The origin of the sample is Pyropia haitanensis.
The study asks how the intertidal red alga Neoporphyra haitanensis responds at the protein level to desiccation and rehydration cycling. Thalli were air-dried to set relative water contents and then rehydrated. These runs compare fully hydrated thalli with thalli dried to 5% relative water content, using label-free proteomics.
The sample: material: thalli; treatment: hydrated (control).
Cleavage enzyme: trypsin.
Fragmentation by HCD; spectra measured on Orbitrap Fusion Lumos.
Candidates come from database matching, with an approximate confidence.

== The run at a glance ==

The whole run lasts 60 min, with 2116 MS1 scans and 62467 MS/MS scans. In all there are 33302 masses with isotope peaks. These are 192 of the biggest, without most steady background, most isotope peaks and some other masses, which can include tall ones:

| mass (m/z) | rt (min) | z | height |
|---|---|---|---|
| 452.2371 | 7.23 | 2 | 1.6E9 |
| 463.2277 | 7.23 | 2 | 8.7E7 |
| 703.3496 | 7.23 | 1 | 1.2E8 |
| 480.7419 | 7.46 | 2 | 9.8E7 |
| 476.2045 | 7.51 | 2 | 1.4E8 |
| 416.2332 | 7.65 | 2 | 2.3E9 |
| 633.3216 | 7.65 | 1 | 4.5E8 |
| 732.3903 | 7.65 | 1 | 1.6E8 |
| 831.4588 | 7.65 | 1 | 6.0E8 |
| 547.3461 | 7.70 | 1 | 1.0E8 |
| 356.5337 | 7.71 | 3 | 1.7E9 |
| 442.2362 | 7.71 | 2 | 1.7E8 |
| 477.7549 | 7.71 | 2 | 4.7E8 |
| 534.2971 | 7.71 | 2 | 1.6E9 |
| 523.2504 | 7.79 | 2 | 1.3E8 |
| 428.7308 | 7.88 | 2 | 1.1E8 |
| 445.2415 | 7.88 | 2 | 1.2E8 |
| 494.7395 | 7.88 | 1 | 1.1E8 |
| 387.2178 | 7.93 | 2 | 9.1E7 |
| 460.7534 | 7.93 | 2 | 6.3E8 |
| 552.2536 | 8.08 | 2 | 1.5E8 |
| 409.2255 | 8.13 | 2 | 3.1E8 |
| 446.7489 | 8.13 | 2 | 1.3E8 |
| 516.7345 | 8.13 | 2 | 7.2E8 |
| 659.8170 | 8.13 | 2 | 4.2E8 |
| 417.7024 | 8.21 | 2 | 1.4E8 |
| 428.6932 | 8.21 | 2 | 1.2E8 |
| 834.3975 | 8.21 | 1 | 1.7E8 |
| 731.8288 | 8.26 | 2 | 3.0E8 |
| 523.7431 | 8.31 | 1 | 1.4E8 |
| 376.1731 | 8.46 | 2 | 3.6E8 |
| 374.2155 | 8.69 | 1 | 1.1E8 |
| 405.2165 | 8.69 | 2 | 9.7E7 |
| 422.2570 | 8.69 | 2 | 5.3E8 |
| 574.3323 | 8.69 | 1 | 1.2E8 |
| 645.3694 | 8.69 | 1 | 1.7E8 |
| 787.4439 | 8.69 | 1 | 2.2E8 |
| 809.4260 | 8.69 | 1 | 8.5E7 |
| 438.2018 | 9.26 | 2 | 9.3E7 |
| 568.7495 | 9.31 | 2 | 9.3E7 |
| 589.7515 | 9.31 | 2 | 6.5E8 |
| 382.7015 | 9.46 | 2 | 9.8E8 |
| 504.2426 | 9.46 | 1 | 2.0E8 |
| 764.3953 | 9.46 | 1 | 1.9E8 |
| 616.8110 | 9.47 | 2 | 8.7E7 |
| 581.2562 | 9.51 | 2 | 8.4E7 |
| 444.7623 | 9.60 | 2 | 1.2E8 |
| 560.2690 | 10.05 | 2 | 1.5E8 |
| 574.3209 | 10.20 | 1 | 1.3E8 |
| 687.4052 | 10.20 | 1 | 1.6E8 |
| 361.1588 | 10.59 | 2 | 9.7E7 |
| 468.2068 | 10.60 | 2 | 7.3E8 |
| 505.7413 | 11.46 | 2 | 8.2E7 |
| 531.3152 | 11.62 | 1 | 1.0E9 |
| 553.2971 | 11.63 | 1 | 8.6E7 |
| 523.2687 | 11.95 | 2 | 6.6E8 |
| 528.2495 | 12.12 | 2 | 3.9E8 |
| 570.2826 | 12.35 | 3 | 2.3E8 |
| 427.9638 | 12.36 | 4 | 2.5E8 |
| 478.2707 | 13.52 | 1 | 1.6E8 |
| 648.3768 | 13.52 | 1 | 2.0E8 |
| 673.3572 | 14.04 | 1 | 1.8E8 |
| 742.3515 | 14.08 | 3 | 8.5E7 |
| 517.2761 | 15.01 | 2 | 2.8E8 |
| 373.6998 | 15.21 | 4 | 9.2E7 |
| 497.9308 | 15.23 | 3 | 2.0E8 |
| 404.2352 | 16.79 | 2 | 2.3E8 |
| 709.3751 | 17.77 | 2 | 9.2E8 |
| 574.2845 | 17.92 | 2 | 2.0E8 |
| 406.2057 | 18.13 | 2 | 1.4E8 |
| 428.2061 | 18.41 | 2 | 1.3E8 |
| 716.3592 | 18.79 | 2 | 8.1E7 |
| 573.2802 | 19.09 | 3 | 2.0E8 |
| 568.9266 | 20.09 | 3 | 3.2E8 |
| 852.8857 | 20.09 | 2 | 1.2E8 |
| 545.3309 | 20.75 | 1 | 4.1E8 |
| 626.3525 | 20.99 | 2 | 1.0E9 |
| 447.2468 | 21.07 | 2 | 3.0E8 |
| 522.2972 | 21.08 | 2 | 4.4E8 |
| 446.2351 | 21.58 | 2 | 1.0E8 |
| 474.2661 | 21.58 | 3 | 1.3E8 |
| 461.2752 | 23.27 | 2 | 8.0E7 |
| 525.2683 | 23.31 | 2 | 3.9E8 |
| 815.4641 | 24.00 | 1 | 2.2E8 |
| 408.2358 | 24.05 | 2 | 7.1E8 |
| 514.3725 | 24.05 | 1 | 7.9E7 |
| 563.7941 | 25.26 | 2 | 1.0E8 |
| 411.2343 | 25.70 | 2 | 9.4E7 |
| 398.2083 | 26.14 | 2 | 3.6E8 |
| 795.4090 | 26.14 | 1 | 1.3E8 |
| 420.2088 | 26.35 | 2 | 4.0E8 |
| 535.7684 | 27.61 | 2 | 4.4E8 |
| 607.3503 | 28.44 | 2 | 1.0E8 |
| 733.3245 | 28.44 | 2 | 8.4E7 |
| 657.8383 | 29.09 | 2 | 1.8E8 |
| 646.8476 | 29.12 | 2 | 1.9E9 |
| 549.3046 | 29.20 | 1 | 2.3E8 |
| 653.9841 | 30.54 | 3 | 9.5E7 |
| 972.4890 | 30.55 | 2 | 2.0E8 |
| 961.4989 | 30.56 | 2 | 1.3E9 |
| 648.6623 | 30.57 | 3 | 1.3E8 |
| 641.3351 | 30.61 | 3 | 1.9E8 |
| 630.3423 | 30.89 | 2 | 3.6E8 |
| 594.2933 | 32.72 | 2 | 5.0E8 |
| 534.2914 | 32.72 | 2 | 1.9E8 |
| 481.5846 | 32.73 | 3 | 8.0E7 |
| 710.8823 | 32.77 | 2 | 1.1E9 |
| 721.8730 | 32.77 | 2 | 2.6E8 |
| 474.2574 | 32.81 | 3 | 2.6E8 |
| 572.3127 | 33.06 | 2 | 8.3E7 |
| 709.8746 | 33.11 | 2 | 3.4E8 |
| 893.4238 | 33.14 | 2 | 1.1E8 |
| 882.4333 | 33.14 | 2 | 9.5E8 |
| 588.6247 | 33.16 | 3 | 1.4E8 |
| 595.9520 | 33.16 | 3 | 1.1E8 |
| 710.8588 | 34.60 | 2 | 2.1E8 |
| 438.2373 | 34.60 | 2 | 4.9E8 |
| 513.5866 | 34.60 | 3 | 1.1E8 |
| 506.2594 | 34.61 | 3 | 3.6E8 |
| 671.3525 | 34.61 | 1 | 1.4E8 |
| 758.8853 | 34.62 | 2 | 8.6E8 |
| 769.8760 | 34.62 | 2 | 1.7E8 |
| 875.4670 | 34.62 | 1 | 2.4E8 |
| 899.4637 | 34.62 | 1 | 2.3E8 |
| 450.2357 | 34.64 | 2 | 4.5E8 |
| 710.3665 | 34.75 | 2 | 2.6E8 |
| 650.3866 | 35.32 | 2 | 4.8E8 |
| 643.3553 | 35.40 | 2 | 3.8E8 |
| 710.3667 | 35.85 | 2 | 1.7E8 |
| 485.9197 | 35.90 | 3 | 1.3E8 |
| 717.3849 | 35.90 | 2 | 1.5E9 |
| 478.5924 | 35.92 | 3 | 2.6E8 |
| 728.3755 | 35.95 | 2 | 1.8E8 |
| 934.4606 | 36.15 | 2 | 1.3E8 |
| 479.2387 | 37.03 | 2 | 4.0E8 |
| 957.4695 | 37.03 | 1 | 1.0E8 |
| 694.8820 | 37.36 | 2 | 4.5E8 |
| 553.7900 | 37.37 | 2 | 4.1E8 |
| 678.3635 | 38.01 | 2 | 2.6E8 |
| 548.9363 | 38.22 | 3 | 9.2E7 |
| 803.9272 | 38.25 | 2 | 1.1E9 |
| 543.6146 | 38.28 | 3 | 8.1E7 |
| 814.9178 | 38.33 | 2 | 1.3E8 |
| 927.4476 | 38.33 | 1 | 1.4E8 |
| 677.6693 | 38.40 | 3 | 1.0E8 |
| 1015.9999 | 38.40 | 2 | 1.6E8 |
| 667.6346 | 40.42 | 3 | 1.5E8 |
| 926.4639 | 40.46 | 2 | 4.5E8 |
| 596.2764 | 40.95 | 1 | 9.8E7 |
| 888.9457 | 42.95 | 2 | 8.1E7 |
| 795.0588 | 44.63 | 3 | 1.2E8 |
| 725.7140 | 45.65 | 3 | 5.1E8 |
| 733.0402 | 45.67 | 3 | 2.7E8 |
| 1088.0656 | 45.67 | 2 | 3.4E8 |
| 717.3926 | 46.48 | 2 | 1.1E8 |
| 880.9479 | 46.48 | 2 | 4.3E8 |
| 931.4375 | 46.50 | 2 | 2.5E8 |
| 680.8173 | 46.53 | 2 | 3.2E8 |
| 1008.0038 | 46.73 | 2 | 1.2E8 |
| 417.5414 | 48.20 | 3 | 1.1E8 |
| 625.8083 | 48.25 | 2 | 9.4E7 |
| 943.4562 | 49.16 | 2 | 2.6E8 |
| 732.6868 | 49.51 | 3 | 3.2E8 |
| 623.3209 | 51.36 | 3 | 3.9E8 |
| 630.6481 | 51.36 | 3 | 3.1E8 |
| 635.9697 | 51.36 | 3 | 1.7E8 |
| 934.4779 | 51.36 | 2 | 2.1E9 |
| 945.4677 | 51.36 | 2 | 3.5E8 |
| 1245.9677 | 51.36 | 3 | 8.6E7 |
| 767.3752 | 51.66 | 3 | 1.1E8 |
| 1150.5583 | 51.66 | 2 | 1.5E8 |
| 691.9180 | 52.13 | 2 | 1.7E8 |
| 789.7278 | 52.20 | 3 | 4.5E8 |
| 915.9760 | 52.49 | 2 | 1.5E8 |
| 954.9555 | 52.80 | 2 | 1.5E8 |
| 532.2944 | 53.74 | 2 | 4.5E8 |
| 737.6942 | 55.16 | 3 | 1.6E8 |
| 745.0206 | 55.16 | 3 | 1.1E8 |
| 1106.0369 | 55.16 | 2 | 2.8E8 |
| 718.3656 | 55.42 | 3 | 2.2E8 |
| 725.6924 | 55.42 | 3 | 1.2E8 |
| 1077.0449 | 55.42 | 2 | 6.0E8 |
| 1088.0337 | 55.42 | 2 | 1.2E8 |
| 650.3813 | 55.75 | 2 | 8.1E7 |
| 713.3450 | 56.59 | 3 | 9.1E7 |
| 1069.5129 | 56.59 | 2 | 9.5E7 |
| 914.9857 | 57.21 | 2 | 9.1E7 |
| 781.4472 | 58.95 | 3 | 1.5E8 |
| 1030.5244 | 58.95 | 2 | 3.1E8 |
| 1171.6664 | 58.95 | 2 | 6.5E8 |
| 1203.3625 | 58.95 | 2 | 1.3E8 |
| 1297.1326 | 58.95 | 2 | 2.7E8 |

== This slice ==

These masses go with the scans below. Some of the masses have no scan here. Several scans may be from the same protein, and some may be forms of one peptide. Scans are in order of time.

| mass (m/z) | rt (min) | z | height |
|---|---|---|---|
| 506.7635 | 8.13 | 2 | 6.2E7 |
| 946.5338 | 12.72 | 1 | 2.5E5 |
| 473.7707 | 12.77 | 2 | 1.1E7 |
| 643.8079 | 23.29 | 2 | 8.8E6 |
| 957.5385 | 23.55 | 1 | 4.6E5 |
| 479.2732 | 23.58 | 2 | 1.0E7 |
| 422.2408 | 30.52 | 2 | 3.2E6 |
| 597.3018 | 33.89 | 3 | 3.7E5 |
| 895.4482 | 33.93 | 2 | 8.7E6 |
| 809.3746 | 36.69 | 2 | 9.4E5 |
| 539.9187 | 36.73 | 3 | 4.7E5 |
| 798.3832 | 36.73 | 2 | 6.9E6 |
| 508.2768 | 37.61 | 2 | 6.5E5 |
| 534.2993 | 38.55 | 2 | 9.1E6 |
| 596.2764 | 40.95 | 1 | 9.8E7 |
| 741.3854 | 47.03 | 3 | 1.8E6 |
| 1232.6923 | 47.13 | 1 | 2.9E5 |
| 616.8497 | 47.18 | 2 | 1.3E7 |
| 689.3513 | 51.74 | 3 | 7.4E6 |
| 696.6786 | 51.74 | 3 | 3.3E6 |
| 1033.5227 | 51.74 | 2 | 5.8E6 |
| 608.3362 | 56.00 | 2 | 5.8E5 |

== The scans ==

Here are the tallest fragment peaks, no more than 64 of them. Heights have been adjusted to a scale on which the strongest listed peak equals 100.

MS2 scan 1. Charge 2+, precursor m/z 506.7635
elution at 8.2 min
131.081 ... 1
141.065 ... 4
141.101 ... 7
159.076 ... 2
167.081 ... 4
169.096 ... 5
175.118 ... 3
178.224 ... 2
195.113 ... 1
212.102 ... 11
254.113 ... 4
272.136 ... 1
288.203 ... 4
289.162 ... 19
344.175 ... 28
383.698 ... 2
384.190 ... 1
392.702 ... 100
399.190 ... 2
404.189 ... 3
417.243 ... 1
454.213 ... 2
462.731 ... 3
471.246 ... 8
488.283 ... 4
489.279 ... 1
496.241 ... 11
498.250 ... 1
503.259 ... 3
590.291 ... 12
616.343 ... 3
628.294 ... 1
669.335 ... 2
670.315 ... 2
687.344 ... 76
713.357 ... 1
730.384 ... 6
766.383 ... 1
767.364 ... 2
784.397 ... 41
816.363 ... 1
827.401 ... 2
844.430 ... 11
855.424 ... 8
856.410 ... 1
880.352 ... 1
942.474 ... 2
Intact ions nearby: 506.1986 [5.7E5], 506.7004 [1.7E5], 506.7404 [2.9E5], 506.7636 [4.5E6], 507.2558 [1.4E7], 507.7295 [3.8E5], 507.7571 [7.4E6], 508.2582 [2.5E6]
Rank 1: APNNQAEIR [90%]
Source protein: Phycobiliprotein ApcE (apcE, M9PS01, Pyropia haitanensis)
Peak labels:
ion	m/z
y1	175.12
y2	288.20
y3	417.24
y4	488.28
y5	616.34
y6	730.38
y7	844.43
y8++	471.25
b2	169.10
y6-NH3	713.36
y7-NH3	827.40
y8-NH3++	462.73
a2	141.10
parent-NH3++	498.25

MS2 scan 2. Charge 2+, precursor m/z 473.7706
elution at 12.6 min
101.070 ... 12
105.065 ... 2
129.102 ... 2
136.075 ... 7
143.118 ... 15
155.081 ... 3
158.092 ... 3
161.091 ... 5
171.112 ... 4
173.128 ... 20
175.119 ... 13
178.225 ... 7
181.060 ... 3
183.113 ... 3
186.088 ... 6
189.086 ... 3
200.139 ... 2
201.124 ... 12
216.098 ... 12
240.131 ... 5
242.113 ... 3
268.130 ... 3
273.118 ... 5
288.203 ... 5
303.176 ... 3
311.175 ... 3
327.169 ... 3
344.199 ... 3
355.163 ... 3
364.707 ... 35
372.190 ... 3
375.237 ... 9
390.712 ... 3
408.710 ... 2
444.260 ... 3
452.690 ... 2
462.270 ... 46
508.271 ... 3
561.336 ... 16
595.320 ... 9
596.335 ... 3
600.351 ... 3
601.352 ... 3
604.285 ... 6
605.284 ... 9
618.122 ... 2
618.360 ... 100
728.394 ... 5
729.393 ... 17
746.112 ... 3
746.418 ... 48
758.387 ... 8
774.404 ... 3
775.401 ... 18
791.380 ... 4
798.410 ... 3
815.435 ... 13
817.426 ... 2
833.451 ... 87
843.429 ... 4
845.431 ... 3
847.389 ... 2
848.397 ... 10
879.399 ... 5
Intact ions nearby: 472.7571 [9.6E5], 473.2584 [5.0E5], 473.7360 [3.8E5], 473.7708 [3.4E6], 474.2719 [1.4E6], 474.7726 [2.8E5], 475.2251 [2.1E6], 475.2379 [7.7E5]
Rank 1: ISQGVSSLR [99%]
Source protein: Phycobiliprotein ApcE (apcE, M9PS01, Pyropia haitanensis)
Peak labels:
ion	m/z
y1	175.12
y2	288.20
y3	375.24
y4	462.27
y5	561.34
y6	618.36
y7	746.42
y8	833.45
b2	201.12
y1-NH3	158.09
y4-H2O	444.26
y6-H2O	600.35
y7-NH3	729.39
y7-H2O++	364.71
y8-H2O	815.44
y8-NH3++	408.71
b2-H2O	183.11
b3-H2O	311.18
a2	173.13
int(QG)	186.09
int(SQ)	216.10
int(SQG)	273.12
int(SQGV)	372.19
immonium Q	101.07

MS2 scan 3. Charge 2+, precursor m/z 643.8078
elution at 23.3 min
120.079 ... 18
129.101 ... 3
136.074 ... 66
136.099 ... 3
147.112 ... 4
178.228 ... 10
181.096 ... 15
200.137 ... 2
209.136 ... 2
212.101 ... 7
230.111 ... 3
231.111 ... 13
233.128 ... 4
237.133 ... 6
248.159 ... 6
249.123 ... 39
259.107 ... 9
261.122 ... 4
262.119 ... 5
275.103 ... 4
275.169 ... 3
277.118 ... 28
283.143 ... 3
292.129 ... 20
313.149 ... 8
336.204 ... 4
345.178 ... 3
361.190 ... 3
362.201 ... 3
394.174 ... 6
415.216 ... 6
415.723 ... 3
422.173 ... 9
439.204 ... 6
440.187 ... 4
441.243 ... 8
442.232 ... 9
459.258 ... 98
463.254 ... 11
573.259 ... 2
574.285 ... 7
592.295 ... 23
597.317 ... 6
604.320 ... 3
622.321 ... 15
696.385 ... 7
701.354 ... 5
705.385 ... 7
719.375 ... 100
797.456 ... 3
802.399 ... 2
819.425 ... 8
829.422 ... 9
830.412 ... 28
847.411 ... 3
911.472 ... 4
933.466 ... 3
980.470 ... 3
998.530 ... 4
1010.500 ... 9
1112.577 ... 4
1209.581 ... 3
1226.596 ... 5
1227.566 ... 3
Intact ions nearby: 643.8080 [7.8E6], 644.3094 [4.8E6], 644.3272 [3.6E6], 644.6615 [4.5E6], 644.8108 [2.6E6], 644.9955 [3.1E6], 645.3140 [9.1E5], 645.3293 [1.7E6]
Rank 1: EFYQPYPNTK [99%]
Source protein: Phycobiliprotein ApcE (apcE, M9PS01, Pyropia haitanensis)
Peak labels:
ion	m/z
y1	147.11
y2	248.16
y3	362.20
y4	459.26
y5	622.32
y6	719.38
y8	1010.50
b2	277.12
b3	440.19
y3-NH3	345.18
y4-H2O	441.24
y4-NH3	442.23
y5-H2O	604.32
y6-H2O	701.35
y7-H2O	829.42
y7-NH3	830.41
y7-H2O++	415.22
b2-H2O	259.11
b3-H2O	422.17
a2	249.12
int(PN)	212.10
int(PY-CO)	233.13
int(PY)	261.12
int(YQ)	292.13
int(PNT)	313.15
immonium F	120.08
immonium Y	136.07

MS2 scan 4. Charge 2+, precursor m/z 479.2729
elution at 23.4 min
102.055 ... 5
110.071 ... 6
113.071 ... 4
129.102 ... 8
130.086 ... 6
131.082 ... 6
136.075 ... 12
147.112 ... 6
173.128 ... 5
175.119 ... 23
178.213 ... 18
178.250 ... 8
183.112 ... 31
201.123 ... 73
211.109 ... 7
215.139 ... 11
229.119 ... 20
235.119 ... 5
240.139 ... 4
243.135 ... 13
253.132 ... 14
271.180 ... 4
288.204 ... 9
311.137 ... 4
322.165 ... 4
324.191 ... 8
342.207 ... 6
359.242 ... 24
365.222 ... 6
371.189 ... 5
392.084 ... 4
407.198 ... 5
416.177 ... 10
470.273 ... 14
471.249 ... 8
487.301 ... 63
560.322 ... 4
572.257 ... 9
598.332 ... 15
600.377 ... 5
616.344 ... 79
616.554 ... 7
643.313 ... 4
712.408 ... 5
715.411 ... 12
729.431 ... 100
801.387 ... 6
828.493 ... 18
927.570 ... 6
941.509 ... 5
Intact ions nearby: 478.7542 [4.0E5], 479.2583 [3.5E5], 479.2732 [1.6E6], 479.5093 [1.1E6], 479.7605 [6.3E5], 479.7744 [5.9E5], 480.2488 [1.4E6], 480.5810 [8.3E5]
Rank 1: EVLEQALR [99%]
Source protein: Phycobiliprotein ApcE (apcE, M9PS01, Pyropia haitanensis)
Peak labels:
ion	m/z
y1	175.12
y2	288.20
y3	359.24
y4	487.30
y5	616.34
y6	729.43
y6++	365.22
y7	828.49
b2	229.12
b3	342.21
b4	471.25
y2-NH3	271.18
y5-H2O	598.33
y6-NH3	712.41
b2-H2O	211.11
b3-H2O	324.19
a1	102.06
a2	201.12
parent-H2O++	470.27
int(LE-CO)	215.14
int(LE)	243.14

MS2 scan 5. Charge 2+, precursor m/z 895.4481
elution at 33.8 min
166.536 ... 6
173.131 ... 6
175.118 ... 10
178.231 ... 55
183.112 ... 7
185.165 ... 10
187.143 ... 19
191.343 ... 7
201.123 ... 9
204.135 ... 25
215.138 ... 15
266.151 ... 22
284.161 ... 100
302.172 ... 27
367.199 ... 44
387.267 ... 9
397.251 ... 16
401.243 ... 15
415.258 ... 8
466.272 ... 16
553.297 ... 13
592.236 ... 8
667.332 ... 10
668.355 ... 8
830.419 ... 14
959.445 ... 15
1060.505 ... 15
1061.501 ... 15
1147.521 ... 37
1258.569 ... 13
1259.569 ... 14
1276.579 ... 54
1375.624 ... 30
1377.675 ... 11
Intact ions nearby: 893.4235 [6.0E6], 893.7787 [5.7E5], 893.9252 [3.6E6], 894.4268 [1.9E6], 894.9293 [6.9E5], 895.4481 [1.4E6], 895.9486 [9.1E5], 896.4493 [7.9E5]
Rank 1: ISTLVESTEYNSVYGK [99%]
Source protein: Phycobiliprotein ApcE (apcE, M9PS01, Pyropia haitanensis)
Peak labels:
ion	m/z
y2	204.14
y3	367.20
y4	466.27
y5	553.30
y6	667.33
y7	830.42
y8	959.45
y9	1060.51
y10	1147.52
y11	1276.58
y12	1375.62
b2	201.12
b3	302.17
b4	415.26
y11-H2O	1258.57
b2-H2O	183.11
b3-H2O	284.16
b4-H2O	397.25
a2	173.13
int(TL-CO)	187.14
int(TL)	215.14
int(STLV)	401.24
y9 isotope	1061.50
y11-H2O isotope	1259.57

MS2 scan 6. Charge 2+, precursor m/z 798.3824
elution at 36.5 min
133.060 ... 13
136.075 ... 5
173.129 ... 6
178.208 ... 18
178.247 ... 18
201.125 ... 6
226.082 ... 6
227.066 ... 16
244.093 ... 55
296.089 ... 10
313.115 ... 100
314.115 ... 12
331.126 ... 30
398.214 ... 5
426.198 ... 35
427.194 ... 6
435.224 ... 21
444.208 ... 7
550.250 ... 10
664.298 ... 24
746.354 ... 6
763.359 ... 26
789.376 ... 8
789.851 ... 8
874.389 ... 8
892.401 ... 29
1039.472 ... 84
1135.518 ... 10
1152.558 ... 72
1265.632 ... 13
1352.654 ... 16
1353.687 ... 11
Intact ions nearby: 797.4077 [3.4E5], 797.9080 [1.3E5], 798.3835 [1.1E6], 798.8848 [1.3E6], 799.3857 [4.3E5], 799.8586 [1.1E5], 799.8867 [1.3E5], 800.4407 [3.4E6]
Rank 1: DQSIIFEVNDNSSK [99%]
Source protein: Phycobiliprotein ApcE (apcE, M9PS01, Pyropia haitanensis)
Peak labels:
ion	m/z
y4	435.22
y5	550.25
y6	664.30
y7	763.36
y8	892.40
y9	1039.47
y10	1152.56
y11	1265.63
y12	1352.65
b2	244.09
b3	331.13
b4	444.21
y8-H2O	874.39
y10-NH3	1135.52
b2-H2O	226.08
b2-NH3	227.07
b3-H2O	313.12
b4-H2O	426.20
parent-H2O++	789.38
int(SI-CO)	173.13
int(SI)	201.13

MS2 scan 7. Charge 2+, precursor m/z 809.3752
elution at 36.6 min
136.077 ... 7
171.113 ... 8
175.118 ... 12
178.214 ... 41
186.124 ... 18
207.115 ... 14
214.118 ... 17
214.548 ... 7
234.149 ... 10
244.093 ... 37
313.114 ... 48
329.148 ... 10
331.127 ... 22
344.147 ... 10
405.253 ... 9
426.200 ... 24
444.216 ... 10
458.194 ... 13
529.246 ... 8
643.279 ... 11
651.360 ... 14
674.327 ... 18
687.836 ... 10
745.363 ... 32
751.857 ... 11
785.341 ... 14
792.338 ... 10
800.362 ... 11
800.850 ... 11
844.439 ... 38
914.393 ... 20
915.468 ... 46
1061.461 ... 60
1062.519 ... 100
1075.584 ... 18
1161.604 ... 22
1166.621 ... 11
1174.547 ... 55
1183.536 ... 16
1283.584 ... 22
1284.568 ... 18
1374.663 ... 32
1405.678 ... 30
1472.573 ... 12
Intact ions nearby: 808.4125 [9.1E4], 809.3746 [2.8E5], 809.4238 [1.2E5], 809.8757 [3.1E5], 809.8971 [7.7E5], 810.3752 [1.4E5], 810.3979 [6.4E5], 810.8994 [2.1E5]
Relative to scan 6, this peptide measures about 21.99 Da heavier. The peaks in common include that scan's b2, b3 and b4. Moved by the same mass: scan 6's y7 to 785.34, y8 to 914.39, y9 to 1061.46, y10 to 1174.55, y12 to 1374.66.
Rank 1: DQSIIFEVNDNSSK and a sodium ion in place of a proton (+21.982 Da), position not fixed by the fragments [90%]
Source protein: Phycobiliprotein ApcE (apcE, M9PS01, Pyropia haitanensis)
Peak labels:
ion	m/z
y2	234.15
y7	785.34
y8	914.39
y9	1061.46
y10	1174.55
y12	1374.66
y12++	687.84
y13++	751.86
b2	244.09
b3	331.13
b4	444.22
b10	1183.54
b3-H2O	313.11
b4-H2O	426.20
b8-NH3	915.47
parent-H2O++	800.36

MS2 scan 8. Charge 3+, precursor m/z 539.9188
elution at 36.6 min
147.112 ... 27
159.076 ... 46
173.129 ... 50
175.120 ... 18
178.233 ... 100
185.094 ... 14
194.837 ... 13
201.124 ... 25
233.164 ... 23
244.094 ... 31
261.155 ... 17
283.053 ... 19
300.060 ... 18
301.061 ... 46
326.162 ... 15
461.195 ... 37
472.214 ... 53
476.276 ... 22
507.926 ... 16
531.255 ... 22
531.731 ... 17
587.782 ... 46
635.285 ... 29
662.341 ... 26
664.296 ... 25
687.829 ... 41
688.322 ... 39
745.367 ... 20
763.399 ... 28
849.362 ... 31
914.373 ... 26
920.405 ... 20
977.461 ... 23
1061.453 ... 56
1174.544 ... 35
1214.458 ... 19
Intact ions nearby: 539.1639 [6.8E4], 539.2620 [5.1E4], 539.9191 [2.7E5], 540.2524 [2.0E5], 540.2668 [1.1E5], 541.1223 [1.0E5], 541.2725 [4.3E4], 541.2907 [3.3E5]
Rank 1: DQSIIFEVNDNSSK, carrying a sodium ion in place of a proton (+21.982 Da) at an undetermined site [40%]
Source protein: Phycobiliprotein ApcE (apcE, M9PS01, Pyropia haitanensis), if the peptide is right
Peak labels:
ion	m/z
y1	147.11
y6	664.30
y8	914.37
y9	1061.45
y10	1174.54
y10++	587.78
y12++	687.83
b2	244.09

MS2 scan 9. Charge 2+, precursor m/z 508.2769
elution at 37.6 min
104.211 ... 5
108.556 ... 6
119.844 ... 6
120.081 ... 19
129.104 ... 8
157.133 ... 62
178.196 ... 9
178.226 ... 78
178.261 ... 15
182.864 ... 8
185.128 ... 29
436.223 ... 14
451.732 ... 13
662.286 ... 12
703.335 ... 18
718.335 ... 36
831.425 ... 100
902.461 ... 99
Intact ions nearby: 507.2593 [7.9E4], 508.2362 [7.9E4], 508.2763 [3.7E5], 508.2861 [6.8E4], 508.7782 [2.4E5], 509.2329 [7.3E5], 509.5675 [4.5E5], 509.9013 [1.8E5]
Rank 1: LALSELYGK with a sodium ion in place of a proton (+21.982 Da) (unlocalised) [40%]
Source protein: Phycobiliprotein ApcE (apcE, M9PS01, Pyropia haitanensis), if the peptide is right
Peak labels:
ion	m/z
y6	718.34
y7	831.43
y8	902.46
y8++	451.73
b2	185.13
y1-H2O	129.10
a2	157.13

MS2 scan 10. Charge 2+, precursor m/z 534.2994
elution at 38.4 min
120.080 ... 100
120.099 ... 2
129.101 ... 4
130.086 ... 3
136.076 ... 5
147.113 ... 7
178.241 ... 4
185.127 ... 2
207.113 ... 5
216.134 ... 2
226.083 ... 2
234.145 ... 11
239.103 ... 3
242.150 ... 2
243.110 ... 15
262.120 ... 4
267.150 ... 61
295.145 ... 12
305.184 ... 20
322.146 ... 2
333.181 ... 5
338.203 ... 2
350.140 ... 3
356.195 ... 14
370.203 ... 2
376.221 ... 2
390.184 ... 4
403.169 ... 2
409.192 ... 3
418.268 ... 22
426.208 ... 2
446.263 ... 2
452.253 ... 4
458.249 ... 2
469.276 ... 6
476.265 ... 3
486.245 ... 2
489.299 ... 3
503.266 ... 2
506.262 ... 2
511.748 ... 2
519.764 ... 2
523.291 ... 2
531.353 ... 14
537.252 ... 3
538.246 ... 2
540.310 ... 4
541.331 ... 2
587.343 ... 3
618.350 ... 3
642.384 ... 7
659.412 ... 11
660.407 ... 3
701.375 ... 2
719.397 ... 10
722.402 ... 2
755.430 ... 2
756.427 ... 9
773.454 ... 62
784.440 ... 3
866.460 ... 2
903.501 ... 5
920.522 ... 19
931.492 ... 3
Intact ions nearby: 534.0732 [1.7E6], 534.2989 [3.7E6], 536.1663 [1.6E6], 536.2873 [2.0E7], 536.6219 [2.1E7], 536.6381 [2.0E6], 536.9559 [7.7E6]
Rank 1: FFNQILASK [99%]
Source protein: Phycobiliprotein ApcE (apcE, M9PS01, Pyropia haitanensis)
Peak labels:
ion	m/z
y1	147.11
y2	234.15
y3	305.18
y4	418.27
y5	531.35
y6	659.41
y7	773.45
y8	920.52
b2	295.15
b3	409.19
b4	537.25
y1-H2O	129.10
y1-NH3	130.09
y2-H2O	216.13
y6-NH3	642.38
y7-NH3	756.43
y8-NH3	903.50
y8-NH3++	452.25
a2	267.15
int(QI)	242.15
int(NQ)	243.11
int(FN)	262.12
int(NQI)	356.20
int(NQIL)	469.28
int(FNQI)	503.27
immonium F	120.08

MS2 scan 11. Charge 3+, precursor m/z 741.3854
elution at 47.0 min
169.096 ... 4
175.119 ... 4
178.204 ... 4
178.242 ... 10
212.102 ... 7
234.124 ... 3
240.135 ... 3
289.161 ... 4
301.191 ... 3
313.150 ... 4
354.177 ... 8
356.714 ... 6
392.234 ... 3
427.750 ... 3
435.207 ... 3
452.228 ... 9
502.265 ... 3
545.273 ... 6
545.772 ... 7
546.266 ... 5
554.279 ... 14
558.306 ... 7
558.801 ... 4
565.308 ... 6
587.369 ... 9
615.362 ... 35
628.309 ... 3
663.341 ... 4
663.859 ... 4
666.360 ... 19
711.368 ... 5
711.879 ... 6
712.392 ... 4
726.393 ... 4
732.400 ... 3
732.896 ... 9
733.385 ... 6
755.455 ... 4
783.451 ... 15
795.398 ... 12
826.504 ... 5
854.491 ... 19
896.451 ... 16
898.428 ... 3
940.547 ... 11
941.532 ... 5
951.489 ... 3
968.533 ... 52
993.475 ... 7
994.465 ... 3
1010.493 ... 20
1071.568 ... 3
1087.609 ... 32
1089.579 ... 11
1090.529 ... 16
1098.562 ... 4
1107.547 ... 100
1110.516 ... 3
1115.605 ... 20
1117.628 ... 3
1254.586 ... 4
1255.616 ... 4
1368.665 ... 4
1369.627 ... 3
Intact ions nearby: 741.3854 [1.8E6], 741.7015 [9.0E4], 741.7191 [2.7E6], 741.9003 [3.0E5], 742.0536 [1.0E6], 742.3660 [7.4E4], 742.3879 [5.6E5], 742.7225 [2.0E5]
Rank 1: RFPTLPAANFPNTETLYNR [99%]
Source protein: Phycobiliprotein ApcE (apcE, M9PS01, Pyropia haitanensis)
Peak labels:
ion	m/z
y1	175.12
y2	289.16
y3	452.23
y4	565.31
y5	666.36
y6	795.40
y7	896.45
y8	1010.49
y9	1107.55
y9++	554.28
y11	1368.67
b5	615.36
b6++	356.71
b7	783.45
b7++	392.23
b8	854.49
b8++	427.75
b9	968.53
b10	1115.61
b10++	558.31
b12++	663.86
y3-NH3	435.21
y8-NH3	993.48
y9-NH3	1090.53
y9-H2O++	545.27
y9-NH3++	545.77
b10-NH3	1098.56
a5	587.37
a7	755.46
a9	940.55
a10	1087.61
int(PA)	169.10
int(PN)	212.10
int(PAA)	240.14
int(PNT)	313.15
int(PAAN)	354.18

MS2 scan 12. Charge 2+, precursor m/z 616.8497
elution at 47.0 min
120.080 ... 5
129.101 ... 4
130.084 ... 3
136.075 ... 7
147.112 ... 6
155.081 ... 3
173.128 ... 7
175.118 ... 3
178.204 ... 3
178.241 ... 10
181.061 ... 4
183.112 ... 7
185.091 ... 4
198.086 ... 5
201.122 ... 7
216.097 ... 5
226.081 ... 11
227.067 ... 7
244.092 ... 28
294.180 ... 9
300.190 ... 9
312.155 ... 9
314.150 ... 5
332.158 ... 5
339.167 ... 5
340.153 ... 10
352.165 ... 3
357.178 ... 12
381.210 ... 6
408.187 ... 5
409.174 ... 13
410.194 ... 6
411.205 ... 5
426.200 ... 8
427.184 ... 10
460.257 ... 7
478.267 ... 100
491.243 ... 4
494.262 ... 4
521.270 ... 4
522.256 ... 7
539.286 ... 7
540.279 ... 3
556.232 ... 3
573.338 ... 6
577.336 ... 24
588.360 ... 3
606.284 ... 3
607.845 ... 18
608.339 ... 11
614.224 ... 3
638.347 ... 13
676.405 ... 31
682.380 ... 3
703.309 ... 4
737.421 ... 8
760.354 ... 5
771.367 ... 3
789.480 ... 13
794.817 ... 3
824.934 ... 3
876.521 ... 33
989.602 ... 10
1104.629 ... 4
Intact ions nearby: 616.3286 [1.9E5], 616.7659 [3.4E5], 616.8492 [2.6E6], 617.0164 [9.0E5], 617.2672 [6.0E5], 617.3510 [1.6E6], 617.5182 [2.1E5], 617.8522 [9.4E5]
Rank 1: QDISIVVPSFK [99%]
Source protein: Phycobiliprotein ApcE (apcE, M9PS01, Pyropia haitanensis)
Peak labels:
ion	m/z
y1	147.11
y2	294.18
y3	381.21
y4	478.27
y5	577.34
y6	676.41
y7	789.48
y8	876.52
y9	989.60
y10	1104.63
b2	244.09
b3	357.18
y1-H2O	129.10
y1-NH3	130.08
y4-H2O	460.26
b2-H2O	226.08
b2-NH3	227.07
b3-H2O	339.17
b3-NH3	340.15
b4-H2O	426.20
b4-NH3	427.18
b5-H2O	539.29
b6-H2O	638.35
b7-H2O	737.42
a2	216.10
parent-H2O++	607.85
parent-NH3++	608.34
int(IS-CO)	173.13
int(IS-H2O)	183.11
int(PS)	185.09
int(IS)	201.12
int(SIV)	300.19
int(PSF-H2O)	314.15
int(PSF)	332.16
immonium F	120.08

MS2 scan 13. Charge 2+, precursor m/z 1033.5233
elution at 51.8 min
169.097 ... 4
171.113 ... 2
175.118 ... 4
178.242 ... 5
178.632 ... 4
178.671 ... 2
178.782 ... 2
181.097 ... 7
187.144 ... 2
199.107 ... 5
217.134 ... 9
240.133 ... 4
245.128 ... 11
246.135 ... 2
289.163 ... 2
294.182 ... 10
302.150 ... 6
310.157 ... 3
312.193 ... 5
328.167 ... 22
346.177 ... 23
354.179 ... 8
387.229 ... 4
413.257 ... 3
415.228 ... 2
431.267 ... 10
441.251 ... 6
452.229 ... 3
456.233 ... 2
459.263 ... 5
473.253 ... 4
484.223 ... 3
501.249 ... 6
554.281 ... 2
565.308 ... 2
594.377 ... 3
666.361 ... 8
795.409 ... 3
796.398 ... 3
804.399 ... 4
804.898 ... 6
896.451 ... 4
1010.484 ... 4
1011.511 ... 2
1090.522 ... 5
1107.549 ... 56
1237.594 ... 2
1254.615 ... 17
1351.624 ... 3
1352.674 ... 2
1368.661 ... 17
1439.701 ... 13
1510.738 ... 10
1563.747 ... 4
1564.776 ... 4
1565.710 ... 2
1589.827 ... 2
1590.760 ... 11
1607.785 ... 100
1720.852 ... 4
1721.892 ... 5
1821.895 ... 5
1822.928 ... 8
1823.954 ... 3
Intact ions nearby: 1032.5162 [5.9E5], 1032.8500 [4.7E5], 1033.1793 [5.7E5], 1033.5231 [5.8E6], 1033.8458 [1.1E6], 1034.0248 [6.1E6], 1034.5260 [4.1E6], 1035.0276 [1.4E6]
Compared with scan 11, the neutral mass is about 156.10 Da lighter. Shared peaks include that scan's y4, y5, y6, y7, y8, y9, y9++ and y11. Moved by the same mass: scan 11's b5 to 459.26 (b4 here).
Rank 1: FPTLPAANFPNTETLYNR [99%]
Source protein: Phycobiliprotein ApcE (apcE, M9PS01, Pyropia haitanensis)
Peak labels:
ion	m/z
y1	175.12
y2	289.16
y3	452.23
y4	565.31
y5	666.36
y6	795.41
y7	896.45
y8	1010.48
y9	1107.55
y9++	554.28
y10	1254.62
y11	1368.66
y12	1439.70
y13	1510.74
y14	1607.79
y14++	804.40
y15	1720.85
y16	1821.90
b2	245.13
b3	346.18
b4	459.26
y9-NH3	1090.52
y10-NH3	1237.59
y11-NH3	1351.62
y14-NH3	1590.76
b3-H2O	328.17
b4-H2O	441.25
a2	217.13
a4	431.27
int(PA)	169.10
int(PT-CO)	171.11
int(PT-H2O)	181.10
int(PT)	199.11
int(PAA)	240.13
int(PTL-H2O)	294.18
int(PTL)	312.19
int(PAAN)	354.18
int(PAANF)	501.25
y14++ isotope	804.90

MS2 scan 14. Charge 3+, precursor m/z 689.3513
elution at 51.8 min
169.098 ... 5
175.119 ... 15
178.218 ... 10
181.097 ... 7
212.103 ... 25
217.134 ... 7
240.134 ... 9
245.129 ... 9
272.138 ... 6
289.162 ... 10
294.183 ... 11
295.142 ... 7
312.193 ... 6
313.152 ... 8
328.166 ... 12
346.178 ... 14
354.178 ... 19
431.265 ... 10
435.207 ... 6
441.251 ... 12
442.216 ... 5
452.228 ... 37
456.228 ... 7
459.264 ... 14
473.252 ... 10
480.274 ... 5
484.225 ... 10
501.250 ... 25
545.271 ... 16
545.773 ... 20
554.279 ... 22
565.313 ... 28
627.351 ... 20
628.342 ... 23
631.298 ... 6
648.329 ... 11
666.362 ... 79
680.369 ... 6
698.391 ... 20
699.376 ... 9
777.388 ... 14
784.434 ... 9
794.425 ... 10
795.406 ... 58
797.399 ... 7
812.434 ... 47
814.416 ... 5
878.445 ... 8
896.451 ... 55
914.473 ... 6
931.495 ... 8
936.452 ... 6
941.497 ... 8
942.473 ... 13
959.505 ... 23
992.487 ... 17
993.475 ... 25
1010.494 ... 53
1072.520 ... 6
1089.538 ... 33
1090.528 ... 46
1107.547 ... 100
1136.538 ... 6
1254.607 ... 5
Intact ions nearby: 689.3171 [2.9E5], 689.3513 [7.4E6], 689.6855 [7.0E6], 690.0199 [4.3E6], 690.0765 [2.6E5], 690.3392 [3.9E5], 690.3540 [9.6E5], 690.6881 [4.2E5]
The same neutral mass as scan 13, in a different charge state and at about the same time. Shared peaks include scan 13's y4, y5, y6, y7, y8, y9, y9++ and y10.
Rank 1: FPTLPAANFPNTETLYNR [98%]
Source protein: Phycobiliprotein ApcE (apcE, M9PS01, Pyropia haitanensis)
Peak labels:
ion	m/z
y1	175.12
y2	289.16
y3	452.23
y4	565.31
y5	666.36
y6	795.41
y7	896.45
y8	1010.49
y9	1107.55
y9++	554.28
y10	1254.61
b2	245.13
b3	346.18
b4	459.26
b6	627.35
b7	698.39
b8	812.43
b9	959.51
y2-NH3	272.14
y3-NH3	435.21
y6-H2O	777.39
y7-H2O	878.45
y8-H2O	992.49
y8-NH3	993.48
y9-H2O	1089.54
y9-NH3	1090.53
y9-H2O++	545.27
y9-NH3++	545.77
b3-H2O	328.17
b4-H2O	441.25
b8-H2O	794.43
b9-H2O	941.50
b9-NH3	942.47
a2	217.13
a4	431.27
a8	784.43
int(PA)	169.10
int(PN)	212.10
int(PAA)	240.13
int(PTL-H2O)	294.18
int(PNT-H2O)	295.14
int(PTL)	312.19
int(PNT)	313.15
int(PAAN)	354.18
int(PAANF)	501.25

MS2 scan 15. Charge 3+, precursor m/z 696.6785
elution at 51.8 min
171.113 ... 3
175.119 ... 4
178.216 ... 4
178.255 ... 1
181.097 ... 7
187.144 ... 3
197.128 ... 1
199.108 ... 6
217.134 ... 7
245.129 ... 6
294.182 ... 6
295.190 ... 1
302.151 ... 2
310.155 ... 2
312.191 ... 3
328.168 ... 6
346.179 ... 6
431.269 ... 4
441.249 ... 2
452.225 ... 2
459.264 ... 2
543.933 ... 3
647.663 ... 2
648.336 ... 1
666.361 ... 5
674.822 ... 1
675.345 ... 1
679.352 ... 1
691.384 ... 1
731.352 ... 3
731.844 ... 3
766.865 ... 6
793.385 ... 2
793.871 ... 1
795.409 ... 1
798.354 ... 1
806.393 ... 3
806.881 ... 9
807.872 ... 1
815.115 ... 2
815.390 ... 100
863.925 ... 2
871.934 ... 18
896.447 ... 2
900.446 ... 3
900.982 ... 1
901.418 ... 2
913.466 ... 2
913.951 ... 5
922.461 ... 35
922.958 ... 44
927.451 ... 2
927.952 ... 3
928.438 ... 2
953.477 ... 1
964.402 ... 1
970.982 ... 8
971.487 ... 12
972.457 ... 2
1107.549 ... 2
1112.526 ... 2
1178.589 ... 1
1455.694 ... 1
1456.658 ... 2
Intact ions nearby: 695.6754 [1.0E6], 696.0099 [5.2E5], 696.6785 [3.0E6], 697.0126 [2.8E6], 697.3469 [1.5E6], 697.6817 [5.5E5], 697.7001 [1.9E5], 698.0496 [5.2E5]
Rank 1: unassigned

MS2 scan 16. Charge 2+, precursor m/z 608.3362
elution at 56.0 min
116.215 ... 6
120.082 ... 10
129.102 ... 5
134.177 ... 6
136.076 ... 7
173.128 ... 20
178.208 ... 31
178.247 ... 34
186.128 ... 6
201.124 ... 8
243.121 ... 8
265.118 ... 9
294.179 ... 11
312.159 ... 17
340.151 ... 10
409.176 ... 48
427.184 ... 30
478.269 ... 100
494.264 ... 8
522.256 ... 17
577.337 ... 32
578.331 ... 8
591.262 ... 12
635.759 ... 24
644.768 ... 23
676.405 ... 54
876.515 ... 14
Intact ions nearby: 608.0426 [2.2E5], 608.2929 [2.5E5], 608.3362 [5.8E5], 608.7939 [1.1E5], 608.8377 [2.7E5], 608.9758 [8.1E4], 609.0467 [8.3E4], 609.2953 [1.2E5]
Relative to scan 12, this peptide measures about 17.03 Da lighter. Recurring here: scan 12's y2, y4, y5, y6 and y8. Moved by the same mass: that scan's b3 to 340.15.
Rank 1: (pyro)-QDISIVVPSFK [99%]
Source protein: Phycobiliprotein ApcE (apcE, M9PS01, Pyropia haitanensis)
Peak labels:
ion	m/z
y2	294.18
y4	478.27
y5	577.34
y6	676.41
y8	876.52
b3	340.15
b4	427.18
y1-H2O	129.10
b4-H2O	409.18
b5-H2O	522.26
a3	312.16
int(IS-CO)	173.13
int(IS)	201.12
immonium F	120.08

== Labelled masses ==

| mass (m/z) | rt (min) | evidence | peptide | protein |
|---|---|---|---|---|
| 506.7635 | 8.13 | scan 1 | APNNQAEIR | apcE |
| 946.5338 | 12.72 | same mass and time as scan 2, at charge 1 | ISQGVSSLR | apcE |
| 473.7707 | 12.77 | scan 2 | ISQGVSSLR | apcE |
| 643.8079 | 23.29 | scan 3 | EFYQPYPNTK | apcE |
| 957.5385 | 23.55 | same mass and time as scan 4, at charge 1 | EVLEQALR | apcE |
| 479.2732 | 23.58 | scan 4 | EVLEQALR | apcE |
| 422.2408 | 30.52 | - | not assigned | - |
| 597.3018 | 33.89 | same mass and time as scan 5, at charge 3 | ISTLVESTEYNSVYGK | apcE |
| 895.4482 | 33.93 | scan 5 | ISTLVESTEYNSVYGK | apcE |
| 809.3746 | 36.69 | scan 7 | DQSIIFEVNDNSSK plus a sodium ion in place of a proton (+21.982 Da), site not determined | apcE |
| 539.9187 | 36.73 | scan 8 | DQSIIFEVNDNSSK, carrying a sodium ion in place of a proton (+21.982 Da) at an undetermined site (only a guess) | apcE, if the peptide is right |
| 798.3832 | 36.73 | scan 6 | DQSIIFEVNDNSSK | apcE |
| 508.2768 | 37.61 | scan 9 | LALSELYGK + a sodium ion in place of a proton (+21.982 Da) (site open) (only a guess) | apcE, if the peptide is right |
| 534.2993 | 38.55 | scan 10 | FFNQILASK | apcE |
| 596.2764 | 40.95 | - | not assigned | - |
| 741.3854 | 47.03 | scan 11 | RFPTLPAANFPNTETLYNR | apcE |
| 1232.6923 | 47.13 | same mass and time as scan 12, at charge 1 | QDISIVVPSFK | apcE |
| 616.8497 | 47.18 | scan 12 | QDISIVVPSFK | apcE |
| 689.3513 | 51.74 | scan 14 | FPTLPAANFPNTETLYNR | apcE |
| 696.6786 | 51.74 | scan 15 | not assigned | - |
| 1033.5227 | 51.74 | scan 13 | FPTLPAANFPNTETLYNR | apcE |
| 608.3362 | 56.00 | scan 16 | (pyro)-QDISIVVPSFK | apcE |

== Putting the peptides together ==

- Scans 1, 2, 3, 4, 5, 6, 7, 10, 11, 12, 13, 14 and 16: 10 peptides of Phycobiliprotein ApcE (apcE, M9PS01, Pyropia haitanensis). These scans cover residues 701-731, 781-790, 803-820, 826-841, 848-866 and 870-880 of its 886 residues. Scans 8 and 9 may belong here too.